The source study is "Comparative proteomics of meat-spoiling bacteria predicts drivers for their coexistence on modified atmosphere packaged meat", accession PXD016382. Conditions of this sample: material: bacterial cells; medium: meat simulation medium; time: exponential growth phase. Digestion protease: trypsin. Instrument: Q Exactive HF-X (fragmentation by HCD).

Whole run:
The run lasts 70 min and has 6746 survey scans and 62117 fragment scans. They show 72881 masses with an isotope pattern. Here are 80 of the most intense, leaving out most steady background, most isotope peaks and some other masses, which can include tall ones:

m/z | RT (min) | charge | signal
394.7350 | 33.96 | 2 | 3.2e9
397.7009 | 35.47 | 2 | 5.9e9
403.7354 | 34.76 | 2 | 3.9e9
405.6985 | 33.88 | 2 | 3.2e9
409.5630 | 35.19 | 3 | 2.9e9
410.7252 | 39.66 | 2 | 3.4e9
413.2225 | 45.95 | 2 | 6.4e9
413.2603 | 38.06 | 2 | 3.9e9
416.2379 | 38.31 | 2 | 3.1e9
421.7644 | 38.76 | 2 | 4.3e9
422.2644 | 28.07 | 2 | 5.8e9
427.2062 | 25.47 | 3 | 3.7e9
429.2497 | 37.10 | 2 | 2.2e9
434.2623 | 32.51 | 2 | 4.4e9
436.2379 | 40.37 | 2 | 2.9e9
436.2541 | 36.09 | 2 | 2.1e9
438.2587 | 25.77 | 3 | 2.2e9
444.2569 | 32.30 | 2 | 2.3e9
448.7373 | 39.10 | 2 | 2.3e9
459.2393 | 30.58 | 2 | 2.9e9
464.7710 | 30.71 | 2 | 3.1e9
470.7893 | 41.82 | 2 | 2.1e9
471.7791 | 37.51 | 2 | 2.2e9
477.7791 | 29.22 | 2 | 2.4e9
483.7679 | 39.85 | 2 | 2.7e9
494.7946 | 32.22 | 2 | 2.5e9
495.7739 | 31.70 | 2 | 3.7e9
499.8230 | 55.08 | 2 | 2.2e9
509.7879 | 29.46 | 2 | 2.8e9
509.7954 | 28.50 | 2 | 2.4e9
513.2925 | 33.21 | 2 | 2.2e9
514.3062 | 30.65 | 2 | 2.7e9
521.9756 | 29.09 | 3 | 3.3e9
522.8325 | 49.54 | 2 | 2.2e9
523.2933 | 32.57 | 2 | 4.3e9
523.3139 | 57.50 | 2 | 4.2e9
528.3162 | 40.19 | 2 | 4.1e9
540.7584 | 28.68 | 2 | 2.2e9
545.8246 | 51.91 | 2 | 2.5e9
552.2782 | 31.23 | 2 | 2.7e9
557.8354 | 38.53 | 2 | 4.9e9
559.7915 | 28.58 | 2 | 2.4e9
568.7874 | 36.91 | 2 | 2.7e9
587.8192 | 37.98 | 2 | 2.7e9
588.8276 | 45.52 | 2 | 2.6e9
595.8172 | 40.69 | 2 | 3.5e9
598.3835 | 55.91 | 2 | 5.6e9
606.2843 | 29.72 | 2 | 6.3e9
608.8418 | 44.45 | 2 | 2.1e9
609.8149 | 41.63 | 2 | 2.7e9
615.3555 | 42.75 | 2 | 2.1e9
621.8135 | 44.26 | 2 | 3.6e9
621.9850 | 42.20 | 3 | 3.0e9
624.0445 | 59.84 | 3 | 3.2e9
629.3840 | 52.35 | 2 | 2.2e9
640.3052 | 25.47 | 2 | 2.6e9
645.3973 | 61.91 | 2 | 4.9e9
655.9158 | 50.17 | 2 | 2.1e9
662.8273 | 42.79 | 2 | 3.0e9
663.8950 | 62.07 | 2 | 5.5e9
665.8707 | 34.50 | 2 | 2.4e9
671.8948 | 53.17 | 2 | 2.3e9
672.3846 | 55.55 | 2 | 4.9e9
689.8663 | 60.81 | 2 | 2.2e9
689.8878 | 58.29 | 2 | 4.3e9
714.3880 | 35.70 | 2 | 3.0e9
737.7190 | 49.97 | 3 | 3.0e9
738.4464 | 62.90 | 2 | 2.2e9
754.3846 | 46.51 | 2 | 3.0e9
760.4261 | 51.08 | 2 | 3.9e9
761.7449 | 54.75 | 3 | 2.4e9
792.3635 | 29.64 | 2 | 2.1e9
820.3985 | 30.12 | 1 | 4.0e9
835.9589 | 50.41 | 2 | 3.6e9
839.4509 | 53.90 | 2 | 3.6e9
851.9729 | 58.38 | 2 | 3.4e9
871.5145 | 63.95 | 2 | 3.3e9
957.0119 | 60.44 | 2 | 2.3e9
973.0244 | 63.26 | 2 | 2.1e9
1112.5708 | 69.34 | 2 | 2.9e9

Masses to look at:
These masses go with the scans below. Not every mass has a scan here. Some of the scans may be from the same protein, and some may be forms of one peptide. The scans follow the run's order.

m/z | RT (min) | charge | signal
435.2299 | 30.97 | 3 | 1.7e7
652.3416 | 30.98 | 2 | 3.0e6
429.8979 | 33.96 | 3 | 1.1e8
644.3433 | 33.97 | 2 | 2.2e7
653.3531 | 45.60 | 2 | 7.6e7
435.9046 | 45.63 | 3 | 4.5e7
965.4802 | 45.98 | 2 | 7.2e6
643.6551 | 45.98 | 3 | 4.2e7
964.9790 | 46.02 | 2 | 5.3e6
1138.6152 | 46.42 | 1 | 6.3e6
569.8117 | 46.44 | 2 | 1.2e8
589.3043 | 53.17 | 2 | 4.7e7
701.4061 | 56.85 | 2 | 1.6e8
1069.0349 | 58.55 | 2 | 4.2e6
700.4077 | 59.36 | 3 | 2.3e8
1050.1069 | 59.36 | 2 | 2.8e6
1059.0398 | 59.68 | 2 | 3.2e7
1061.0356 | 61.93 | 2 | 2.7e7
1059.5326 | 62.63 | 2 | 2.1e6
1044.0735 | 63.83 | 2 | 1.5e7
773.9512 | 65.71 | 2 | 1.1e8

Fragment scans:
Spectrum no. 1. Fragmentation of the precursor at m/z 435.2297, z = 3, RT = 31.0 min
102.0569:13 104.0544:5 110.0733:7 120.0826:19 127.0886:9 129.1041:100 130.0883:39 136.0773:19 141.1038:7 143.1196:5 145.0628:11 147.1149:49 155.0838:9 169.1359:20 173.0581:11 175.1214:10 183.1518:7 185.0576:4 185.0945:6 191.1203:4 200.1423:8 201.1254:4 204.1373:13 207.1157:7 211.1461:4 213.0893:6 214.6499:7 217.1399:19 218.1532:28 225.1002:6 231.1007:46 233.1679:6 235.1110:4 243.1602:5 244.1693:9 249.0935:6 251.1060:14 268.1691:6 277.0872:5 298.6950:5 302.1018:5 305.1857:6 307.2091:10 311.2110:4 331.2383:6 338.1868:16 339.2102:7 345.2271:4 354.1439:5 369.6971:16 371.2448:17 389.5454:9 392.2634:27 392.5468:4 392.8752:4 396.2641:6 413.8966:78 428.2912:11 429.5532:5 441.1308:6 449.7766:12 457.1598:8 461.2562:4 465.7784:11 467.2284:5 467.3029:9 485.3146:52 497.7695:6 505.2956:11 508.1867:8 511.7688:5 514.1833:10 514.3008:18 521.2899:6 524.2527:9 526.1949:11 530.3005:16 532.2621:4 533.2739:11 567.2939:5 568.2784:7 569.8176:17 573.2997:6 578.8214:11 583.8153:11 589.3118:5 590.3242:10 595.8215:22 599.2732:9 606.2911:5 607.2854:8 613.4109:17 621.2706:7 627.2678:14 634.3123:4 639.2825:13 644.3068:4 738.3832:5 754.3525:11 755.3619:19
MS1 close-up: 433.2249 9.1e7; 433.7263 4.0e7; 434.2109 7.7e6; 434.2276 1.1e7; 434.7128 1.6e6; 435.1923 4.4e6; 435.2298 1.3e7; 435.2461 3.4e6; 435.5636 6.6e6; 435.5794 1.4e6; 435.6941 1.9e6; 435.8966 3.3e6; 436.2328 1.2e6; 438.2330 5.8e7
Ions assigned:
- y1-H2O, 129.10
- parent-CH4SO+++, 413.90
- y5, 485.31
- y1, 147.11
- y1-NH3, 130.09
- y2, 218.15
- y8++, 392.26
- b7-CH4SO, 755.36
- y10++, 514.30
- y11-H2O++, 569.82
- y6, 613.41
- b6-CH4SO, 627.27
- imm(E), 102.06
- y9++, 449.78
- y4, 428.29
- y10-H2O++, 505.30
- y11++, 578.82
- b5-CH4SO, 514.18
- y6++, 307.21
- b4-CH4SO, 457.16
- y2-H2O, 200.14
- y4++, 214.65
- a2, 249.09
- internal GPI, 268.17
- y3, 331.24
- b2-CH4SO, 213.09
- internal LKGP, 396.26
- parent-NH3+++, 429.55
- y5++, 243.16
- imm(M), 104.05
- b2, 277.09
- y6-NH3++, 298.70
- internal EDG, 302.10
- y2-NH3, 201.13
Peptide: M(ox)EEDGLKGPIAK
Est. probability: 99%

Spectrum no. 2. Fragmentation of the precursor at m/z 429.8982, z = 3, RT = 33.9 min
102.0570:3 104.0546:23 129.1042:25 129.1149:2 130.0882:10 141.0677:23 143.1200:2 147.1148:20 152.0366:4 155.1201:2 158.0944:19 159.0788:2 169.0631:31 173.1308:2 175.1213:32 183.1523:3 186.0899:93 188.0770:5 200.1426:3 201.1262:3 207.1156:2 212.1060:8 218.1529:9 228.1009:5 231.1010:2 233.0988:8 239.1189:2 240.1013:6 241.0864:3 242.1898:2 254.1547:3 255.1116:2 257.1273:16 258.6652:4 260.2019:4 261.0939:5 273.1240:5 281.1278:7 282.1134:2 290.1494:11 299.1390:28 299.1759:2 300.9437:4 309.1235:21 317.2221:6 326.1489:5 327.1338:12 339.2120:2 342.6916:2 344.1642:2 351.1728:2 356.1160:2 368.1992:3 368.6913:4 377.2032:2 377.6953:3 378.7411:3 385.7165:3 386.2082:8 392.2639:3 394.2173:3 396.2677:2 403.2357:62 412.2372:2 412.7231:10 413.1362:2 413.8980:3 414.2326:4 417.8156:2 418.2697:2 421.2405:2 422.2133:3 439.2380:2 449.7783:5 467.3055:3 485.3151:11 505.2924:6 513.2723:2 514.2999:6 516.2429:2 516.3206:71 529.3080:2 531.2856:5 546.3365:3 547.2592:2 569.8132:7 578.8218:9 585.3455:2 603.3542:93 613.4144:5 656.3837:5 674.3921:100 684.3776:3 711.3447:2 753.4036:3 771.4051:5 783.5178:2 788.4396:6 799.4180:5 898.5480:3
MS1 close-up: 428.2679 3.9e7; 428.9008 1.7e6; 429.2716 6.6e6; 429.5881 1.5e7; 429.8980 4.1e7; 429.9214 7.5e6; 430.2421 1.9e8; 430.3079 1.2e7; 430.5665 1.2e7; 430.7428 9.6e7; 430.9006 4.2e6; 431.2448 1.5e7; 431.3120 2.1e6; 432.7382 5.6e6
Against scan 1, this peptide measures about 15.99 Da lighter. The peaks in common include that scan's y1, y2, y5, y6, y8++, y9++, y10++ and y11++. Shifted by that mass: scan 1's b2 to 261.09.
Ions assigned:
- y1-H2O, 129.10
- imm(M), 104.05
- y1, 147.11
- y5, 485.32
- y1-NH3, 130.09
- y2, 218.15
- y11++, 578.82
- a2, 233.10
- y11-H2O++, 569.81
- y10-H2O++, 505.29
- y10++, 514.30
- b2, 261.09
- y6, 613.41
- y9++, 449.78
- y8++, 392.26
- imm(E), 102.06
- y2-H2O, 200.14
- y2-NH3, 201.13
- y9, 898.55
- y8, 783.52
Peptide: MEEDGLKGPIAK
Est. probability: 90%
Probably mixed in: ANASILDR (2+, m/z 430.24): y1 175.12, b2 186.09, b3 257.13, y2 290.15, b4 344.16, y3 403.24, y4 516.32, y5 603.35, y6 674.39, y7 788.44

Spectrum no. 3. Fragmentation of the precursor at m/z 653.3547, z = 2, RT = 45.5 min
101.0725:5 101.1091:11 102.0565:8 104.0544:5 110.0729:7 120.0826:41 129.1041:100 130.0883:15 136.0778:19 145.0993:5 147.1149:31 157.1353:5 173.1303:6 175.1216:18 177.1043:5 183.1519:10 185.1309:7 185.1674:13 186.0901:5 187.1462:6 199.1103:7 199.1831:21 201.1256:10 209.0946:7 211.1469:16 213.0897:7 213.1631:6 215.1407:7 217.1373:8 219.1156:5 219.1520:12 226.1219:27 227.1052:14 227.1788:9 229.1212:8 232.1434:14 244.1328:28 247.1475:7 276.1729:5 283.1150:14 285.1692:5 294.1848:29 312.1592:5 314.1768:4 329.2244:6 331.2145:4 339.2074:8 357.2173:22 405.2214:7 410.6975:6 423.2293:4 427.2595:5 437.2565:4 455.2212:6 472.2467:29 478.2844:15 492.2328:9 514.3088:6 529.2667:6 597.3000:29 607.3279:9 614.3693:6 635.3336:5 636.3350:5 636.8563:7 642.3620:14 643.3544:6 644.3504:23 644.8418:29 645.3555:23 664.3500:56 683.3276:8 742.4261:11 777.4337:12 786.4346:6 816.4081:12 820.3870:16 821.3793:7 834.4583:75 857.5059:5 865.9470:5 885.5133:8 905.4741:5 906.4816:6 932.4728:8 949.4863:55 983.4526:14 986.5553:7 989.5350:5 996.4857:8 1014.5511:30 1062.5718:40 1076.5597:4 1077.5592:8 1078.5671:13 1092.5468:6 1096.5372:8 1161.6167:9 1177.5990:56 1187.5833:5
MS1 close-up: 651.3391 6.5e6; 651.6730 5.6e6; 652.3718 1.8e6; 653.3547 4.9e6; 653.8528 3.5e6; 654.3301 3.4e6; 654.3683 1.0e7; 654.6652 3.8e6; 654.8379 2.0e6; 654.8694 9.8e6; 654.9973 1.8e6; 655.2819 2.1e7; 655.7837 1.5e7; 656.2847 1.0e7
Ions assigned:
- y8, 834.46
- y6, 664.35
- y11, 1177.60
- y9, 949.49
- imm(F), 120.08
- y10, 1062.57
- parent-NH3++, 644.84
- b4, 472.25
- b2, 244.13
- b2-H2O, 226.12
- parent-H2O++, 644.35
- b3, 357.22
- y1, 175.12
- y4, 478.28
- b2-NH3, 227.11
- y2, 232.14
- internal FV-CO, 219.15
- y7, 777.43
- a1, 101.11
- internal DI-CO, 201.13
- y5, 607.33
- internal DI, 229.12
- imm(E), 102.06
- b3-H2O, 339.21
- internal FV, 247.15
- b5, 529.27
- a3, 329.22
- b4-NH3, 455.22
- y3, 331.21
Peptide: KDIDGLGEFVGR
Est. probability: 99%

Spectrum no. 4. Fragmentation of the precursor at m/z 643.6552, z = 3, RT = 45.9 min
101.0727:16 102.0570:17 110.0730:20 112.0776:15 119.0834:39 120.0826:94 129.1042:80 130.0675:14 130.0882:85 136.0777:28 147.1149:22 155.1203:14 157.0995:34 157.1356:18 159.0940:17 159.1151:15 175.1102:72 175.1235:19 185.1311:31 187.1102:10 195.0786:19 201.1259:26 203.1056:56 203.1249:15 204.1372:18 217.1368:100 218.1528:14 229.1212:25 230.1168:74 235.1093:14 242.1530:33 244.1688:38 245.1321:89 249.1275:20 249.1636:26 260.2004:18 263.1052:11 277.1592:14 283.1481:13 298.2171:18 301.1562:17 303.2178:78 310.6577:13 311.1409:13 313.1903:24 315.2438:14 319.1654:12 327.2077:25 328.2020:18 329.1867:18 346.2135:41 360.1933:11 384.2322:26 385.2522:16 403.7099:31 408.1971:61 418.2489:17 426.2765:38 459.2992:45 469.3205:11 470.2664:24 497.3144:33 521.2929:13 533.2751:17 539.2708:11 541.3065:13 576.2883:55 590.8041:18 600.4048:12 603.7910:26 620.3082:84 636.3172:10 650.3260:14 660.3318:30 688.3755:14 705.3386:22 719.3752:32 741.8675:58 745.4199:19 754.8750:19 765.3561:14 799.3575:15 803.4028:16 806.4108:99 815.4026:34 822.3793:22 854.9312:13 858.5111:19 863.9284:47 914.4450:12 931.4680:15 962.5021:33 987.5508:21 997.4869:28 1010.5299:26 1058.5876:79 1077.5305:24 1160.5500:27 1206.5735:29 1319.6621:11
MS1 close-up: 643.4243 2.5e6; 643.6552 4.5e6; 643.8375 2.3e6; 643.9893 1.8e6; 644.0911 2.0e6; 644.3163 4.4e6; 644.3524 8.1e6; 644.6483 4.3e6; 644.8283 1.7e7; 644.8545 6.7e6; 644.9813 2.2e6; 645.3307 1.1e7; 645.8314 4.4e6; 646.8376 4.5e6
Ions assigned:
- y7, 806.41
- imm(F), 120.08
- y5, 620.31
- y2, 303.22
- a2, 175.11
- internal PFY, 408.20
- y13++, 741.87
- b2, 203.11
- y15+++, 576.29
- y15++, 863.93
- y14++, 815.40
- y9, 962.50
- y6, 719.38
- y7++, 403.71
- y12++, 660.33
- y11, 1206.57
- imm(Y), 136.08
- y11++, 603.79
- y10, 1077.53
- y1, 175.12
- y4, 533.28
- y3, 418.25
- imm(E), 102.06
- internal PFYIE, 650.33
- internal PFYIED, 765.36
- y5++, 310.66
- y15-H2O++, 854.93
- y16++, 914.45
- y6++, 360.19
- y12, 1319.66
- y10++, 539.27
Peptide: TTPFYIEDGVSVSDDKR
Est. probability: 99%
Probably mixed in: TQAELDQLELK (2+, m/z 644.35): y1 147.11, b2 230.12, y2 260.20, b3 301.16, y6 745.42, y8 987.55, y9 1058.59

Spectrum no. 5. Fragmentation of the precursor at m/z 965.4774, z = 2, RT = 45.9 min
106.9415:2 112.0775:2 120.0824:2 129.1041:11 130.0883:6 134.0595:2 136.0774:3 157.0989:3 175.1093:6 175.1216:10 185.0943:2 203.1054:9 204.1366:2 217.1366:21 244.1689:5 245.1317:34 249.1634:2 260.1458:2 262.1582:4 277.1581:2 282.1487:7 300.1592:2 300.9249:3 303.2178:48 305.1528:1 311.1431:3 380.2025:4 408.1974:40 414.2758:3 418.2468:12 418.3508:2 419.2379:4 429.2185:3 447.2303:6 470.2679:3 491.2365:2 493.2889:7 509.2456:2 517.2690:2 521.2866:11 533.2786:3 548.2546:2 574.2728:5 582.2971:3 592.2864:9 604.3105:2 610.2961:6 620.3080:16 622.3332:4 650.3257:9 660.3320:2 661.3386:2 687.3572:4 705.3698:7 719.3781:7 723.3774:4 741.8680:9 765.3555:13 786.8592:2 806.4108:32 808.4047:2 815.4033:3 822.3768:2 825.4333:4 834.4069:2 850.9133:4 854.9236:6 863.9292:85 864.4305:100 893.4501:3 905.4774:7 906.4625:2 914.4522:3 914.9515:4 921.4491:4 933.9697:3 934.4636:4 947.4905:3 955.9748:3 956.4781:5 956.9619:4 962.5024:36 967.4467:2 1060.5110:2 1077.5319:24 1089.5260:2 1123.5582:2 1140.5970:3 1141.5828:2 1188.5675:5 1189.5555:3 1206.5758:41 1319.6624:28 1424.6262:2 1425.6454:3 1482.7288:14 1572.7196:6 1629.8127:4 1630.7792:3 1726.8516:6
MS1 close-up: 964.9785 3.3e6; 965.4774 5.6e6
Ions assigned:
- y15++ isotope, 864.43
- y15++, 863.93
- y2, 303.22
- y11, 1206.58
- internal PFY, 408.20
- y9, 962.50
- internal PF, 245.13
- y7, 806.41
- y12, 1319.66
- y10, 1077.53
- internal PF-CO, 217.14
- y5, 620.31
- y13, 1482.73
- internal PFYIED, 765.36
- y3, 418.25
- internal PFYI, 521.29
- internal GV-CO, 129.10
- y1, 175.12
- b5-H2O, 592.29
- y13++, 741.87
- internal PFYIE, 650.33
- b2, 203.11
- y8, 905.48
- b3-H2O, 282.15
- y6, 719.38
- b6-H2O, 705.37
- b4, 447.23
- a2, 175.11
- y15-H2O++, 854.92
- b5, 610.30
- y15, 1726.85
- parent-H2O++ isotope, 956.48
- y11-H2O, 1188.57
- y16++ isotope, 914.95
- a4, 419.24
- b6, 723.38
- y14++, 815.40
- y16++, 914.45
- y4, 533.28
- internal GV, 157.10
- parent-H2O++, 955.97
- internal FY, 311.14
- y11-NH3, 1189.56
- imm(Y), 136.08
- b4-H2O, 429.22
- a5, 582.30
- internal TPFY, 509.25
- internal YI, 277.16
- y12++, 660.33
- internal YI-CO, 249.16
- imm(F), 120.08
- y10-NH3, 1060.51
- b2-H2O, 185.09
- b7-H2O, 834.41
- b8, 967.45
- b3, 300.16
Peptide: TTPFYIEDGVSVSDDKR at M+1
Est. probability: 99%

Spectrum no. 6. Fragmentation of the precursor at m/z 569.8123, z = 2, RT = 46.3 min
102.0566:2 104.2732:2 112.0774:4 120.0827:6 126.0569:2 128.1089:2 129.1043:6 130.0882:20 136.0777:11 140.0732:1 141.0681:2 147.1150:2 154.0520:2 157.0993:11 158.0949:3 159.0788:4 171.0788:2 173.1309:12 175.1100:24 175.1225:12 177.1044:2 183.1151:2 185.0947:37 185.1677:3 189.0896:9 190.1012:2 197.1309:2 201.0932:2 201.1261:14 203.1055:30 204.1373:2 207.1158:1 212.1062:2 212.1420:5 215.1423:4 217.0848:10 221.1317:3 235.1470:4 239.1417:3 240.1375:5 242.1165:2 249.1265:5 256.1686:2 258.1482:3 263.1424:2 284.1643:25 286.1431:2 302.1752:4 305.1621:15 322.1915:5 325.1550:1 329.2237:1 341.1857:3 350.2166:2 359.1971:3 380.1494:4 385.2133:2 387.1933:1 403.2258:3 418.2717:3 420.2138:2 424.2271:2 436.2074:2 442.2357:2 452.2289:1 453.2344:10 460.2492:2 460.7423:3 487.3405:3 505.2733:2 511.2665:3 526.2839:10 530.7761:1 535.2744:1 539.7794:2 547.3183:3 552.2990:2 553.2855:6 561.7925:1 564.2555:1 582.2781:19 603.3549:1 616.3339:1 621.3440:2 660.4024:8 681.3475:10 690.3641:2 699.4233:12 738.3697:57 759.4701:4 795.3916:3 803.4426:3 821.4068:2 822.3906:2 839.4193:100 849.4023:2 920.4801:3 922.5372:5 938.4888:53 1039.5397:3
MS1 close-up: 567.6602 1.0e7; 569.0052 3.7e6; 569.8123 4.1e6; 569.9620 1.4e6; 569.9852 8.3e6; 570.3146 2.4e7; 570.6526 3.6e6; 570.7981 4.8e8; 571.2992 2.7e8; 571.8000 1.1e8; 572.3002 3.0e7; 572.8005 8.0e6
Ions assigned:
- y1-NH3, 130.09
- imm(Y), 136.08
- b2, 217.08
- a2, 189.09
- y6, 660.40
- y1-H2O, 129.10
- y8, 922.54
- y6-NH3++, 322.19
- y7, 759.47
- b3, 380.15
- y5, 547.32
- y4, 418.27
- y2, 204.14
- imm(E), 102.06
- y1, 147.12
Peptide: SEYVLEITGK
Est. probability: 90%

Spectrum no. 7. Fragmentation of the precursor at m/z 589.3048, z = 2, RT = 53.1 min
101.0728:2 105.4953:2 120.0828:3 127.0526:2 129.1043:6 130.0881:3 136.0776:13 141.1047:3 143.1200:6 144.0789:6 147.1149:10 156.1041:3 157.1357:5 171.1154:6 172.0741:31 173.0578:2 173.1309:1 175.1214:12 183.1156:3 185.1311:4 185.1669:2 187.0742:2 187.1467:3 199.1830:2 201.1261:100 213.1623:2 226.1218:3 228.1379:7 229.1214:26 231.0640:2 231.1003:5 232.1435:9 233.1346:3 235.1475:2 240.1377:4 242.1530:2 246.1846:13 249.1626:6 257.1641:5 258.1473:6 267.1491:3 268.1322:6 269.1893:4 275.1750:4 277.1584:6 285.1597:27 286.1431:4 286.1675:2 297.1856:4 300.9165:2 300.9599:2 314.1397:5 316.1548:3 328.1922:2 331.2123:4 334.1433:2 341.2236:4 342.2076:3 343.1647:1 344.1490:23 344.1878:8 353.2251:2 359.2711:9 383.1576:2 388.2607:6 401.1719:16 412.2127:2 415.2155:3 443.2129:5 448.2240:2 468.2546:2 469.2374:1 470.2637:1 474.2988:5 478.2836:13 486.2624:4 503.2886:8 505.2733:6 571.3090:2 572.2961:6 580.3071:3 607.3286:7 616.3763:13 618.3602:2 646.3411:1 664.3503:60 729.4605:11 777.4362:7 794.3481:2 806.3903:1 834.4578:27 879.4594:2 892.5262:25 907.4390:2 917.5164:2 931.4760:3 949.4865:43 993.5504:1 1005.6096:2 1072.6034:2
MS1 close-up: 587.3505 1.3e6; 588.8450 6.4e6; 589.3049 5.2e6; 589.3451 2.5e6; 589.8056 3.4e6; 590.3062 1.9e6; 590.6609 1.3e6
Compared with scan 3, this peptide measures about 128.10 Da lighter. The peaks in common include scan 3's y2, y3, y4, y5, y6, y7, y8 and y9. Shifted by that mass: scan 3's b3 to 229.12 (b2 here), b4 to 344.15 (b3 here), b5 to 401.17 (b4 here).
Ions assigned:
- a2, 201.13
- y6, 664.35
- y9, 949.49
- y8, 834.46
- b2, 229.12
- b3, 344.15
- b4, 401.17
- y4, 478.28
- y1, 175.12
- y2, 232.14
- y7, 777.44
- y5, 607.33
- internal GLG, 228.14
- internal GL, 171.12
- internal GL-CO, 143.12
- internal IDG, 286.14
- y3, 331.21
- a3, 316.15
- y9-H2O, 931.48
- imm(F), 120.08
- internal GEF, 334.14
- internal GE, 187.07
- b4-H2O, 383.16
- internal DG, 173.06
- y6-H2O, 646.34
- internal DGLG, 343.16
Peptide: DIDGLGEFVGR
Est. probability: 99%
Probably mixed in: NGIYIIDLQK (2+, m/z 588.84): y1 147.11, b2 172.07, y2 275.18, b3 285.16, y3 388.26, b4 448.22, y4 503.29, y5 616.38, y6 729.46, y7 892.53, y8 1005.61

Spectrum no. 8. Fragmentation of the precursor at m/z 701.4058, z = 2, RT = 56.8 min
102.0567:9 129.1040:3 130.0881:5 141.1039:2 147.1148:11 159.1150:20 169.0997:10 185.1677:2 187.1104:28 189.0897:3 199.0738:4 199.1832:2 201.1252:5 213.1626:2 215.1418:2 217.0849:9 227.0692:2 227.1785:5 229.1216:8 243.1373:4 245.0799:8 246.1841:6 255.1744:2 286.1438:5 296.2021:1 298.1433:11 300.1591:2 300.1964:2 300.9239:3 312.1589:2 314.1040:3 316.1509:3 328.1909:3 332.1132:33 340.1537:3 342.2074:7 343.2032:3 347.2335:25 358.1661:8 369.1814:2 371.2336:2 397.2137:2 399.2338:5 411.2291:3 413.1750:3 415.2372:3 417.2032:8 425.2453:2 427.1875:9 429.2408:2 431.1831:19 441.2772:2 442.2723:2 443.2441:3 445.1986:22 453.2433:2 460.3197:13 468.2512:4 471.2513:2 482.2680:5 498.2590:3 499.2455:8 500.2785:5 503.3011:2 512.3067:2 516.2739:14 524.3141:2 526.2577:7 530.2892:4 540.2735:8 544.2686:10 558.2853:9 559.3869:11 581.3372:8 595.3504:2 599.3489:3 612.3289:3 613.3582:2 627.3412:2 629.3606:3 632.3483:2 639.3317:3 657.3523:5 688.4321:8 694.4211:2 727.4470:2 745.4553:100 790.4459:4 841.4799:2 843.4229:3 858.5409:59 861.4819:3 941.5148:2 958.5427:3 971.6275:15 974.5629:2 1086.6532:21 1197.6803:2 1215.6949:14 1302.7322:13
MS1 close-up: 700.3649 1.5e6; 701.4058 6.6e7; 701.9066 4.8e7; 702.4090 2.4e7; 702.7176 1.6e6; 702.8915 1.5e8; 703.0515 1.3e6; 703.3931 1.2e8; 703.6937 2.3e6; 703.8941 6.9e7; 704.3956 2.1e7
Ions assigned:
- y7, 745.46
- y8, 858.54
- internal SED, 332.11
- b2, 187.11
- y3, 347.23
- internal SEDL, 445.20
- y10, 1086.65
- a2, 159.12
- b4, 431.18
- y9, 971.63
- a5, 516.27
- y11, 1215.69
- y4, 460.32
- y12, 1302.73
- y1, 147.11
- y5, 559.39
- b3-H2O, 298.14
- b5, 544.27
- b2-H2O, 169.10
- internal SE, 217.08
- imm(E), 102.06
- y6, 688.43
- internal EDL, 358.17
- internal ED, 245.08
- internal DL, 229.12
- internal DLL, 342.21
- b5-H2O, 526.26
- y2, 246.18
- internal TV, 201.13
- internal GEV, 286.14
- y1-NH3, 130.09
- internal LL, 227.18
- b6, 657.35
- internal SE-H2O, 199.07
- y1-H2O, 129.10
- b8, 843.42
- y11-H2O++, 599.35
- internal SE-CO, 189.09
- b4-H2O, 413.18
- internal SED-H2O, 314.10
- b3, 316.15
- internal EDL-H2O, 340.15
- a6, 629.36
- internal IT, 215.14
- internal VI-CO, 185.17
- internal VI, 213.16
- y11-H2O, 1197.68
- internal ED-H2O, 227.07
- y7-H2O, 727.45
- internal EDLL, 471.25
- internal LGE, 300.16
- internal LL-CO, 199.18
Peptide: VSEDLLGEVITVK
Est. probability: 99%
Probably mixed in: SVLELAGVADITSK (2+, m/z 701.90): b3 300.20, b4 429.24, y8 790.45, y9 861.48, y10 974.56

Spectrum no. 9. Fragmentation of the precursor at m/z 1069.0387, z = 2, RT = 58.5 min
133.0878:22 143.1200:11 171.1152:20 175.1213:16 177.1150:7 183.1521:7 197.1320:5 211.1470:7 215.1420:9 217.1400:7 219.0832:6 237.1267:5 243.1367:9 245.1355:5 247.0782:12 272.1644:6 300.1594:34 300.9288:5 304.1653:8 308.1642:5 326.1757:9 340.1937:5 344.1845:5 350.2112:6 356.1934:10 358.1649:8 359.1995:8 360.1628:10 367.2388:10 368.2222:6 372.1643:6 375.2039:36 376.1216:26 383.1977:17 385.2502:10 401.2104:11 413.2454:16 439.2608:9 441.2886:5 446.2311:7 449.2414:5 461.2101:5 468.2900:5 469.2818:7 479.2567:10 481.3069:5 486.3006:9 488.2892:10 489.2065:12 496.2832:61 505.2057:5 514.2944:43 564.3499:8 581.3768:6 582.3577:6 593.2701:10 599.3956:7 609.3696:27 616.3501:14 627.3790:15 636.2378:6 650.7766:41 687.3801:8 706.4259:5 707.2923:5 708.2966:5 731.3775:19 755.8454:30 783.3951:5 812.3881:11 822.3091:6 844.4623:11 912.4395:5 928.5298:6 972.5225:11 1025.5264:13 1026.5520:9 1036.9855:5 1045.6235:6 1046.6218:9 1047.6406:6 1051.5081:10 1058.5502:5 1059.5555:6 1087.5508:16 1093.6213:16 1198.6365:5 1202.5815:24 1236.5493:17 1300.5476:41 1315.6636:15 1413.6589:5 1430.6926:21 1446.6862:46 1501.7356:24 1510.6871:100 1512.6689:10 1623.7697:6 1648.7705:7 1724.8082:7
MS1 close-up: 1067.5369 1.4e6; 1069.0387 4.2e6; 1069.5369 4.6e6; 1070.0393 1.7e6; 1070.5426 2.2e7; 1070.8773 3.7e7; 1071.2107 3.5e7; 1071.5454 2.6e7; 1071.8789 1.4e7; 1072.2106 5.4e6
Ions assigned:
- y13, 1510.69
- b5-H2O, 496.28
- y13-CH4SO, 1446.69
- b5, 514.29
- y11++, 650.78
- y11, 1300.55
- b3, 300.16
- y13++, 755.85
- b6-H2O, 609.37
- b2, 171.12
- y11-CH4SO, 1236.55
- y1, 175.12
- b4, 413.25
- b6, 627.38
- y14++, 812.39
- a2, 143.12
- a4, 385.25
- a5, 486.30
- internal EIT-H2O, 326.18
- y15, 1724.81
- y14, 1623.77
- a3, 272.16
- internal EIT, 344.18
- b7-H2O, 706.43
Peptide: GIEITLPLPQM(ox)GYDEAMSR
Est. probability: 98%
Probably mixed in: MDELM(ox)ADLDDQLDQIAER (2+, m/z 1068.99): b2 247.08, y2 304.17, y3 375.20, b3 376.12, y4 488.29, b4 489.21, y5 616.35, y6 731.38, b7 822.31, y7 844.46, y8 972.52, y9 1087.55, y10 1202.58, y11 1315.66, y12 1430.69, y13 1501.74, y14 1648.77

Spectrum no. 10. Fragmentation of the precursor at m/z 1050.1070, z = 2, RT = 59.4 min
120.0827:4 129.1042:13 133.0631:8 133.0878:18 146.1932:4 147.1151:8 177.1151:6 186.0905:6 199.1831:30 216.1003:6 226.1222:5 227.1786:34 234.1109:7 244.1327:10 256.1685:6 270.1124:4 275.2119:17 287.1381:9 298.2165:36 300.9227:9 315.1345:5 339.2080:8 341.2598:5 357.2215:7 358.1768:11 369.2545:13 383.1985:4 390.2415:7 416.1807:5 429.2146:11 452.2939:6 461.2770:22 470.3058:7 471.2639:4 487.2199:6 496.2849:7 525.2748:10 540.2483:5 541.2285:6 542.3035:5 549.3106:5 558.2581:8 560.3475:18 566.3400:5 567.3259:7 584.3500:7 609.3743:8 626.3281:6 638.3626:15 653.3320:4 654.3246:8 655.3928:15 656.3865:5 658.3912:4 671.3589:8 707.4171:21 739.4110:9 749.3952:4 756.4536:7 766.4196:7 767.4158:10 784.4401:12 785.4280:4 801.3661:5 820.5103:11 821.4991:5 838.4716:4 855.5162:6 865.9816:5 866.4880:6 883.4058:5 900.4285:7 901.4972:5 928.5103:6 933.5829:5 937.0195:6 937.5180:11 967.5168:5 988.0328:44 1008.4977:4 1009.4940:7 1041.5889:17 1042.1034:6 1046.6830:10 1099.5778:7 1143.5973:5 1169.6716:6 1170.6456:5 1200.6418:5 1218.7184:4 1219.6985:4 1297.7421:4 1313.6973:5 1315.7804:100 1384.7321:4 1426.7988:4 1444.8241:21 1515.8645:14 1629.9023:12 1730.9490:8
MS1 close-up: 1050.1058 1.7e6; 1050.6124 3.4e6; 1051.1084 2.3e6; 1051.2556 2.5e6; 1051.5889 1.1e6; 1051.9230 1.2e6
Ions assigned:
- y12, 1315.78
- b3, 298.22
- b2, 227.18
- a2, 199.18
- y4, 461.28
- y13, 1444.82
- y6, 707.42
- y5, 560.35
- parent-NH3++, 1041.59
- y2, 275.21
- b7-NH3, 638.36
- b7, 655.39
- y14, 1515.86
- y1-H2O, 129.10
- b4, 369.25
- y15, 1629.90
- b8, 784.44
- y7, 820.51
- internal AATN, 358.18
- y18++ isotope, 937.52
- y9, 1046.68
- internal DK, 244.13
- internal ATN, 287.14
- y1, 147.12
- y16, 1730.95
- y3, 390.24
- b6-NH3, 567.33
- b5, 470.31
- internal PGDLL, 496.28
- b8-H2O, 766.42
- b6, 584.35
- y18++, 937.02
- internal TN, 216.10
- y16++ isotope, 866.49
- internal IAA, 256.17
- b5-H2O, 452.29
- internal NA, 186.09
- y18-NH3++, 928.51
- a4, 341.26
- y17++, 901.50
- b6-H2O, 566.34
- y16++, 865.98
- internal NAE, 315.13
- internal TNAE, 416.18
- y8, 933.58
- internal PGD, 270.11
- y12++, 658.39
- y11, 1218.72
- internal PGDL, 383.20
- y13-H2O, 1426.80
- imm(F), 120.08
Peptide: LIAATNAEPGDLLLFVADKK
Est. probability: 99%

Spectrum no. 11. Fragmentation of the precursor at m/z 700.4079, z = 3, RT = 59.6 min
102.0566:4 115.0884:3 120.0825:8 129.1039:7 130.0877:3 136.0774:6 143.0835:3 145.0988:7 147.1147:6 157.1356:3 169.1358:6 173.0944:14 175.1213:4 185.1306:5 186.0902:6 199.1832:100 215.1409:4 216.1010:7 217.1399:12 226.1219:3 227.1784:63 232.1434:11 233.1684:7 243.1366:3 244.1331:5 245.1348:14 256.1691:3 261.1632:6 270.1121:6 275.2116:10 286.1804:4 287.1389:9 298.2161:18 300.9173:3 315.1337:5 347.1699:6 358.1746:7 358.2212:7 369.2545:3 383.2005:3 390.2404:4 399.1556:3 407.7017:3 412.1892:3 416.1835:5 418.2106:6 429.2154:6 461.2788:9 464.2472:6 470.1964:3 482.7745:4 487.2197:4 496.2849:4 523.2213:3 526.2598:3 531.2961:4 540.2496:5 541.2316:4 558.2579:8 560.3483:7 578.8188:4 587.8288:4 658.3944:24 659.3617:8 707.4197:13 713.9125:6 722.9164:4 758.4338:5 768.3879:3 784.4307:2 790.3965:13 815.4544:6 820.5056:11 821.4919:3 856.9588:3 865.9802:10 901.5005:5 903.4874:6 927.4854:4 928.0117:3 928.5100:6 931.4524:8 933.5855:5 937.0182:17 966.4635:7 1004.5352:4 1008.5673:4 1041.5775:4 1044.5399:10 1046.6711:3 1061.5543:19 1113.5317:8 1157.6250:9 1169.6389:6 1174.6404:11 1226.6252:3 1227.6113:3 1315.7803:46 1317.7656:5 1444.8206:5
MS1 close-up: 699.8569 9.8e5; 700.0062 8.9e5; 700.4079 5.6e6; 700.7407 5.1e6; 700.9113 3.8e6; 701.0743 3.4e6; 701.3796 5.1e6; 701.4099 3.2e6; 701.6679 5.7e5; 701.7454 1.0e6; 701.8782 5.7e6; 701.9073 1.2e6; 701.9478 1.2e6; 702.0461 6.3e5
The same neutral mass as scan 10, at another charge and at about the same time. Shared peaks include that scan's y8, y9, y12, y12++, y13, y16++, y17++ and y18++.
Ions assigned:
- a2, 199.18
- b2, 227.18
- y12, 1315.78
- y12++, 658.39
- b3, 298.22
- y18++, 937.02
- internal AT, 173.09
- y6, 707.42
- y7, 820.51
- y2, 275.21
- y16++, 865.98
- internal ATN, 287.14
- y4, 461.28
- imm(F), 120.08
- internal TN, 216.10
- y5, 560.35
- internal AATN, 358.17
- internal LF-CO, 233.17
- y1-H2O, 129.10
- internal AT-CO, 145.10
- y18-NH3++, 928.51
- internal PGD, 270.11
- y13-H2O++, 713.91
- internal LF, 261.16
- y15++, 815.45
- internal NA, 186.09
- y1, 147.11
- y13, 1444.82
- internal NAE, 315.13
- y17++, 901.50
- y8, 933.59
- y14++, 758.43
- internal TNAE, 416.18
- internal IA, 185.13
- internal DK, 244.13
- y13++, 722.92
- y3, 390.24
- internal PGDLL, 496.28
- imm(E), 102.06
- internal PGDL, 383.20
- internal AA-CO, 115.09
- internal IAA, 256.17
- internal NAEP, 412.19
- y9, 1046.67
- internal IA-CO, 157.14
- internal AA, 143.08
- b4, 369.25
- y18-H2O++, 928.01
- internal EPGD, 399.16
- y1-NH3, 130.09
- b8, 784.43
Peptide: LIAATNAEPGDLLLFVADKK
Est. probability: 99%
Probably mixed in: IMILYELYESK (2+, m/z 701.38): b2 245.13, b3 358.22, y4 526.26, y6 768.39, y7 931.45, y8 1044.54, y9 1157.63

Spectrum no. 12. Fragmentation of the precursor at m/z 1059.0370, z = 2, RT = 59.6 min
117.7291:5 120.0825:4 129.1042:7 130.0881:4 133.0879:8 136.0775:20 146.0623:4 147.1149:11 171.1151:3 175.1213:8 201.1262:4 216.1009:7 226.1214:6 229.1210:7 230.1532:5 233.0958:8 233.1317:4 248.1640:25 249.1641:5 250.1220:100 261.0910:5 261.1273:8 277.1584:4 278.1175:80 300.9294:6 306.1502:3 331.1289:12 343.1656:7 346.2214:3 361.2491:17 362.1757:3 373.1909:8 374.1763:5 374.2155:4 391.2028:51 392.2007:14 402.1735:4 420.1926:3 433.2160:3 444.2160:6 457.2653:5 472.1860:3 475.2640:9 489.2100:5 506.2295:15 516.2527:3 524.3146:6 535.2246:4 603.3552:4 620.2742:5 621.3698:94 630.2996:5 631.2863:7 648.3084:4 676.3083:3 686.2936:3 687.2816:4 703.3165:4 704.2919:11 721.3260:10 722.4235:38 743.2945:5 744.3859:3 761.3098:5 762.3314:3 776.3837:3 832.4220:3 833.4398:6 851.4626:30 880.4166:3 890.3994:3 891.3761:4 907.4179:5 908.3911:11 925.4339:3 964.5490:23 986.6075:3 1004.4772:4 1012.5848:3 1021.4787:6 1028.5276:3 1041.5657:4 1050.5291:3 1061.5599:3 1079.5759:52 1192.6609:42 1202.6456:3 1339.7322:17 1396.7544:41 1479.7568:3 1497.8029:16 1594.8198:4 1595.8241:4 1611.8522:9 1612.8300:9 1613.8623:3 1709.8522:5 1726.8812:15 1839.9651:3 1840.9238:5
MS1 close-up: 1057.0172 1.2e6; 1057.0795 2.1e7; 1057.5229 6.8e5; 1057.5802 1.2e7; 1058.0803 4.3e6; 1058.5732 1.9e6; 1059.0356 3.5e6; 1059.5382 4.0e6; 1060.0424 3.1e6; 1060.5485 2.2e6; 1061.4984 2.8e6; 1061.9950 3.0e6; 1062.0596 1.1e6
Ions assigned:
- a2, 250.12
- y5, 621.37
- b2, 278.12
- y9, 1079.58
- b3, 391.20
- y10, 1192.66
- y12, 1396.75
- y6, 722.42
- y7, 851.46
- y2, 248.16
- y8, 964.55
- imm(Y), 136.08
- y11, 1339.73
- y3, 361.25
- y13, 1497.80
- y15, 1726.88
- b4, 506.23
- internal DNT, 331.13
- b8-NH3, 908.39
- b6-NH3, 704.29
- y1, 147.11
- b6, 721.33
- internal TPYL, 475.26
- y14, 1611.85
- internal PY, 261.13
- b3-H2O, 373.19
- internal LD, 229.12
- internal LDN, 343.17
- internal NT, 216.10
- y1-H2O, 129.10
- y4, 524.31
- internal LDNT, 444.22
- b9-NH3, 1021.48
- internal YL-CO, 249.16
- b5, 620.27
- b3-NH3, 374.18
- b2-NH3, 261.09
- y15-NH3, 1709.85
- y2-H2O, 230.15
- b4-NH3, 489.21
- internal LD-CO, 201.13
- internal PYL, 374.22
- y14-NH3 isotope, 1595.82
- internal PY-CO, 233.13
- y1-NH3, 130.09
- internal YL, 277.16
- y14-NH3, 1594.82
- imm(F), 120.08
- y5-H2O, 603.36
- b6-H2O, 703.32
- y9-H2O, 1061.56
- internal NTGF, 420.19
- y16, 1839.97
- internal TPY, 362.18
- internal TGF, 306.15
- internal GFID, 433.22
- parent-NH3++, 1050.53
Peptide: NYLDNTGFIDIETPYLTK
Est. probability: 99%

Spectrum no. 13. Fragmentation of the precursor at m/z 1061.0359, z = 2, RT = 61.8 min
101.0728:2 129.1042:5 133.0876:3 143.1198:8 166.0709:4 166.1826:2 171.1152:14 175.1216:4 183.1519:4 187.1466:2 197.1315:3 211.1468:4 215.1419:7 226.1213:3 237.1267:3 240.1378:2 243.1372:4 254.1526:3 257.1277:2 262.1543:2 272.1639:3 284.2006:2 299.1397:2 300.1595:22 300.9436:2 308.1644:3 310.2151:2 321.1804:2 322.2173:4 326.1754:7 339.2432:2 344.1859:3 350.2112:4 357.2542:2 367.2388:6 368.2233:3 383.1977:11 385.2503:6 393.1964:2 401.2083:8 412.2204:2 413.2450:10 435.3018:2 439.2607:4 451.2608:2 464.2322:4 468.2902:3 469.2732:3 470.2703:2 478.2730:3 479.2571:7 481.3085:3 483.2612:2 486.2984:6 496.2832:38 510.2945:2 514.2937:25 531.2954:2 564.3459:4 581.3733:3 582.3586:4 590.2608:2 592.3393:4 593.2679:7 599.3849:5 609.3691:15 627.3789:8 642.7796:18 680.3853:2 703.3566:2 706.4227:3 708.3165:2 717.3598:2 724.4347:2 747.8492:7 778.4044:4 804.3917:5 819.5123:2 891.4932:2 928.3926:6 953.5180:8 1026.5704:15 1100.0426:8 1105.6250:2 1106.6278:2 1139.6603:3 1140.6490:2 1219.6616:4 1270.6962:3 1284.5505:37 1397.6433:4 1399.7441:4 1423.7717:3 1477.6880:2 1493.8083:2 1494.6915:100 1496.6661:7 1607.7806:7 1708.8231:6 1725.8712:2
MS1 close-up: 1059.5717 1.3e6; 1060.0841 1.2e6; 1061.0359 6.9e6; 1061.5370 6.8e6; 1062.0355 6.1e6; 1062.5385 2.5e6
Compared with scan 9, the neutral mass is about 16.01 Da lighter. The peaks in common include scan 9's b2, b3, b4, b5, b6 and y1. Shifted by that mass, divided by the ion's charge: that scan's y11 to 1284.55, y11++ to 642.78, y13 to 1494.69, y13++ to 747.85, y14 to 1607.78.
Ions assigned:
- y13, 1494.69
- b5-H2O, 496.28
- y11, 1284.55
- b5, 514.29
- b3, 300.16
- y11++, 642.78
- b6-H2O, 609.37
- b2, 171.12
- b4, 413.25
- a2, 143.12
- b6, 627.38
- internal EIT-H2O, 326.18
- y14, 1607.78
- internal IT, 215.14
- y13++, 747.85
- a5, 486.30
- y15, 1708.82
- a4, 385.25
- y8, 928.39
- y14++, 804.39
- a6, 599.38
- internal IE, 243.14
- internal LP, 211.15
- y12, 1397.64
- y4, 464.23
- internal LP-CO, 183.15
- y1, 175.12
- a3, 272.16
- internal EIT, 344.19
- internal IT-H2O, 197.13
- b7-H2O, 706.42
- internal PQ, 226.12
- b7, 724.43
- internal IT-CO, 187.15
- b8-H2O, 819.51
- y2, 262.15
- imm(Q), 101.07
- y3, 393.20
Peptide: GIEITLPLPQMGYDEAMSR
Est. probability: 99%

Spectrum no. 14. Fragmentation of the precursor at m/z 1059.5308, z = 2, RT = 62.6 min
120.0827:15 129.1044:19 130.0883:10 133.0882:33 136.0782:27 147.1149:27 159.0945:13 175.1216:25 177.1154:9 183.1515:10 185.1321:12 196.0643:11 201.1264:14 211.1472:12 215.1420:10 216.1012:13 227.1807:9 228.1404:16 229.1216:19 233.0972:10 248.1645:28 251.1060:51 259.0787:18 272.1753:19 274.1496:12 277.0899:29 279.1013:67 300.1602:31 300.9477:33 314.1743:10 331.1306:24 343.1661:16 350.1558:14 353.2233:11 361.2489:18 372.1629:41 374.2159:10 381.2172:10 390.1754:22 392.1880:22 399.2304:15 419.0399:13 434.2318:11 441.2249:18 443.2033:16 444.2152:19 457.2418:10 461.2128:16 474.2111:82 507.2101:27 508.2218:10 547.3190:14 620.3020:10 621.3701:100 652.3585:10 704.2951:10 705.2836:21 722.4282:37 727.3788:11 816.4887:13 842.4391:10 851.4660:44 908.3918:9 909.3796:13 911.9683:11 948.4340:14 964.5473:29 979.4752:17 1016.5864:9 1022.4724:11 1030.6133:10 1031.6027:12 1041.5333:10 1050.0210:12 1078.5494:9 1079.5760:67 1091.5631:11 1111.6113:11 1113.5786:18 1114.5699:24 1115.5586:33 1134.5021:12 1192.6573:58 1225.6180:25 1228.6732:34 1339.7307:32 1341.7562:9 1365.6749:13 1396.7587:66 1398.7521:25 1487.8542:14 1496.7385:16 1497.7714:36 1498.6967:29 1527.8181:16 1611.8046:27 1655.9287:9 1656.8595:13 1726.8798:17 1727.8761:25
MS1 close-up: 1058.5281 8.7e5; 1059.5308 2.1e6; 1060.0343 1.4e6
Compared with scan 12, this peptide measures about 0.99 Da heavier. The peaks in common include that scan's y6, y7, y8, y9, y10, y11, y12 and y15. Shifted by that mass: that scan's b2 to 279.10, b3 to 392.19, b4 to 507.21.
Ions assigned:
- y5, 621.37
- b2, 279.10
- y9, 1079.58
- y12, 1396.76
- y10, 1192.66
- a2, 251.11
- y7, 851.47
- y6, 722.43
- y11, 1339.73
- y8, 964.55
- y2, 248.16
- b4, 507.21
- y1, 147.11
- imm(Y), 136.08
- y15 isotope, 1727.88
- internal DNT, 331.13
- b3, 392.19
- b6-NH3, 705.28
- internal LDNT, 444.22
- y1-H2O, 129.10
- y3, 361.25
- y15, 1726.88
- internal LDN, 343.17
- imm(F), 120.08
- b8-NH3, 909.38
- y16-NH3++, 911.97
- b9-NH3, 1022.47
- b6-H2O, 704.30
- y1-NH3, 130.09
- b8-H2O, 908.39
Peptide: N(deam)YLDNTGFIDIETPYLTK
Est. probability: 95%

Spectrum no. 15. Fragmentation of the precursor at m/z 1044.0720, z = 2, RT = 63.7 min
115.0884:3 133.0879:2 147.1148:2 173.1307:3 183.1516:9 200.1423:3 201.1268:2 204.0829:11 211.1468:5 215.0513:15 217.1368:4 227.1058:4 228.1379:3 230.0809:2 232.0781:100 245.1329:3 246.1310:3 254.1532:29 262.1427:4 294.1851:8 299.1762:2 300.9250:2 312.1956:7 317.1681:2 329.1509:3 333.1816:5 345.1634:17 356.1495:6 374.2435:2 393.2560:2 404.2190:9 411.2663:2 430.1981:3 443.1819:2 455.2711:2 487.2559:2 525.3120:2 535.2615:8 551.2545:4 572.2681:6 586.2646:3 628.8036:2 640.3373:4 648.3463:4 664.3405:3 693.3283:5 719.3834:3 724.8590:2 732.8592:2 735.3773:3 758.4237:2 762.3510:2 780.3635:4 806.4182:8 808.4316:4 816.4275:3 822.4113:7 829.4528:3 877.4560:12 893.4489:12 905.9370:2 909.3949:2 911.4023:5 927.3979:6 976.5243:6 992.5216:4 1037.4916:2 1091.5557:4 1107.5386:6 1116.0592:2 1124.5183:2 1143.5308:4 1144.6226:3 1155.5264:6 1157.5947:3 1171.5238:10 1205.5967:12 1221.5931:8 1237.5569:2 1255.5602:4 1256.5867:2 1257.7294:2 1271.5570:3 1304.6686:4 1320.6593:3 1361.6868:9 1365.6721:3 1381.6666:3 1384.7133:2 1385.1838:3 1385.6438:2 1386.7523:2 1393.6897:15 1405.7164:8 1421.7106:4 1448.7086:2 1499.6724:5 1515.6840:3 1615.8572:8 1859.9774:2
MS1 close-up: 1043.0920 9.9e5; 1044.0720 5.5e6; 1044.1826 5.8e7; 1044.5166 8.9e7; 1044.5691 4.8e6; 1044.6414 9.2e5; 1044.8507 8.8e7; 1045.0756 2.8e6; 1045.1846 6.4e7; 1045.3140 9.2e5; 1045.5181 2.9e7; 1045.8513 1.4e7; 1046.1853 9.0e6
Ions assigned:
- b2, 228.14
- a2, 200.14
- y10, 1144.62
- y17, 1859.98
- y11, 1257.73
- y1, 147.11
- y3, 374.24
- y12, 1386.75
- b3, 299.18
Peptide: NIATGMLEIEANEITILNK
Est. probability: 90%
Probably mixed in: AC(cam)IPEESIHSMPFPITVNDVASAIM(ox)AADK (3+, m/z 1044.18): b2 232.08, y2 262.14, y3 333.18, b3 345.16, y4 404.22, y5 551.25, y6 664.34, y7 735.38, y8 822.41, y9 893.45, y10 992.52, b10 1124.52, y12 1221.59, b11 1255.56, y13 1320.66, y14 1421.71

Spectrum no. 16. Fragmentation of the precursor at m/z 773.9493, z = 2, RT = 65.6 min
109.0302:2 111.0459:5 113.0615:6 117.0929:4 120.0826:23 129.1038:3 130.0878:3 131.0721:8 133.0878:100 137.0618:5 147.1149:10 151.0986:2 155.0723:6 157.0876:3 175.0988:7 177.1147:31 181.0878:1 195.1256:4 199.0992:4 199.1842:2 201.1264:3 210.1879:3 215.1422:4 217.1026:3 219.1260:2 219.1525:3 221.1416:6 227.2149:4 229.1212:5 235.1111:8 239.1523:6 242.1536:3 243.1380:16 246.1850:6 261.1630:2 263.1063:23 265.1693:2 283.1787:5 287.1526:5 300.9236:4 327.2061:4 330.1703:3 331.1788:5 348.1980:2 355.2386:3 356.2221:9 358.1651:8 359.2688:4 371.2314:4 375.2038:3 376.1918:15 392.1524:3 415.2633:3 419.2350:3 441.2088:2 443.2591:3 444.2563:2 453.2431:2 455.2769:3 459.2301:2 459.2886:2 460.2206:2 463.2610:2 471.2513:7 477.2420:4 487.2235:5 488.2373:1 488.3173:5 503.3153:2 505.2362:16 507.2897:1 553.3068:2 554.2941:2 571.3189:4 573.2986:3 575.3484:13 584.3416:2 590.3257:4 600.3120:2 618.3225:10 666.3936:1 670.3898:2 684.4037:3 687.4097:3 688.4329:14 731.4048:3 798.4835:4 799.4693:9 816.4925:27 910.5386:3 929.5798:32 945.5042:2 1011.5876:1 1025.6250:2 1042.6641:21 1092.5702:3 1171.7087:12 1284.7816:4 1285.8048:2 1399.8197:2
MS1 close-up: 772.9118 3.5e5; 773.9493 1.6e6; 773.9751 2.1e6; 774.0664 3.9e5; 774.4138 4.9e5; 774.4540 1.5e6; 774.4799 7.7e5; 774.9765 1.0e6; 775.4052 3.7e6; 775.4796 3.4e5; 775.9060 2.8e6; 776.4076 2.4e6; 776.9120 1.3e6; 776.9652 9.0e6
Ions assigned:
- y8, 929.58
- y7, 816.49
- imm(F), 120.08
- b2, 263.11
- y9, 1042.66
- b4, 505.24
- internal LE, 243.14
- b3, 376.19
- y6, 688.43
- y5, 575.35
- y10, 1171.71
- b5, 618.32
- y1, 147.11
- y7-NH3, 799.47
- internal LEL, 356.22
- internal DLE, 358.17
- a2, 235.11
- internal DLEL, 471.25
- y2, 246.19
- y4, 488.32
- b4-H2O, 487.22
- internal DL, 229.12
- a5, 590.33
- y7-H2O, 798.48
- internal LE-CO, 215.14
- a4, 477.24
- y3, 359.27
- internal LSE, 330.17
- y1-NH3, 130.09
- internal LIQ, 355.24
- internal IQ, 242.15
- y1-H2O, 129.10
- b6, 731.40
- internal LS, 201.13
- internal LSEI, 443.26
- b5-H2O, 600.31
- a3, 348.20
- y12, 1399.82
Peptide: FDLELIQLSEIVK
Est. probability: 99%

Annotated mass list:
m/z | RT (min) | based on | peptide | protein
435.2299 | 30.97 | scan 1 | M(ox)EEDGLKGPIAK | aspS
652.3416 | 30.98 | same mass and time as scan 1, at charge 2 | M(ox)EEDGLKGPIAK | aspS
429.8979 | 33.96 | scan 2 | MEEDGLKGPIAK | aspS
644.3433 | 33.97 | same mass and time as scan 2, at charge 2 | MEEDGLKGPIAK | aspS
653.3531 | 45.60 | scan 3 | KDIDGLGEFVGR | aspS
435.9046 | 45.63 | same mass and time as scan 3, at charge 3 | KDIDGLGEFVGR | aspS
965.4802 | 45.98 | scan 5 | TTPFYIEDGVSVSDDKR at M+1 | aspS
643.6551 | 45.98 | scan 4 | TTPFYIEDGVSVSDDKR | aspS
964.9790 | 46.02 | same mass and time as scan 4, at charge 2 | TTPFYIEDGVSVSDDKR | aspS
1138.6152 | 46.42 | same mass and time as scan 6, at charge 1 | SEYVLEITGK | aspS
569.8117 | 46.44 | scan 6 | SEYVLEITGK | aspS
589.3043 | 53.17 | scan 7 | DIDGLGEFVGR | aspS
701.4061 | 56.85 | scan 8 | VSEDLLGEVITVK | aspS
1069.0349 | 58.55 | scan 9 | GIEITLPLPQM(ox)GYDEAMSR | aspS
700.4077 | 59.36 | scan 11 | LIAATNAEPGDLLLFVADKK | aspS
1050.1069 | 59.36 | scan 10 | LIAATNAEPGDLLLFVADKK | aspS
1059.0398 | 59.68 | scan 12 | NYLDNTGFIDIETPYLTK | aspS
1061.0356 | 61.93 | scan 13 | GIEITLPLPQMGYDEAMSR | aspS
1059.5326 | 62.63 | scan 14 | N(deam)YLDNTGFIDIETPYLTK | aspS
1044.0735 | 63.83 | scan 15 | NIATGMLEIEANEITILNK | aspS
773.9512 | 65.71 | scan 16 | FDLELIQLSEIVK | aspS

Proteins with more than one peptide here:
- Scans 1, 2, 3, 4, 5, 6, 7, 8, 9, 10, 11, 12, 13, 14, 15 and 16: 11 peptides of Aspartate--tRNA ligase (aspS, A0A7Z8CXB2). These scans cover residues 11-23, 68-77, 89-107, 110-126, 155-172, 266-284, 294-306, 338-349, 360-371 and 380-399 of its 595 residues.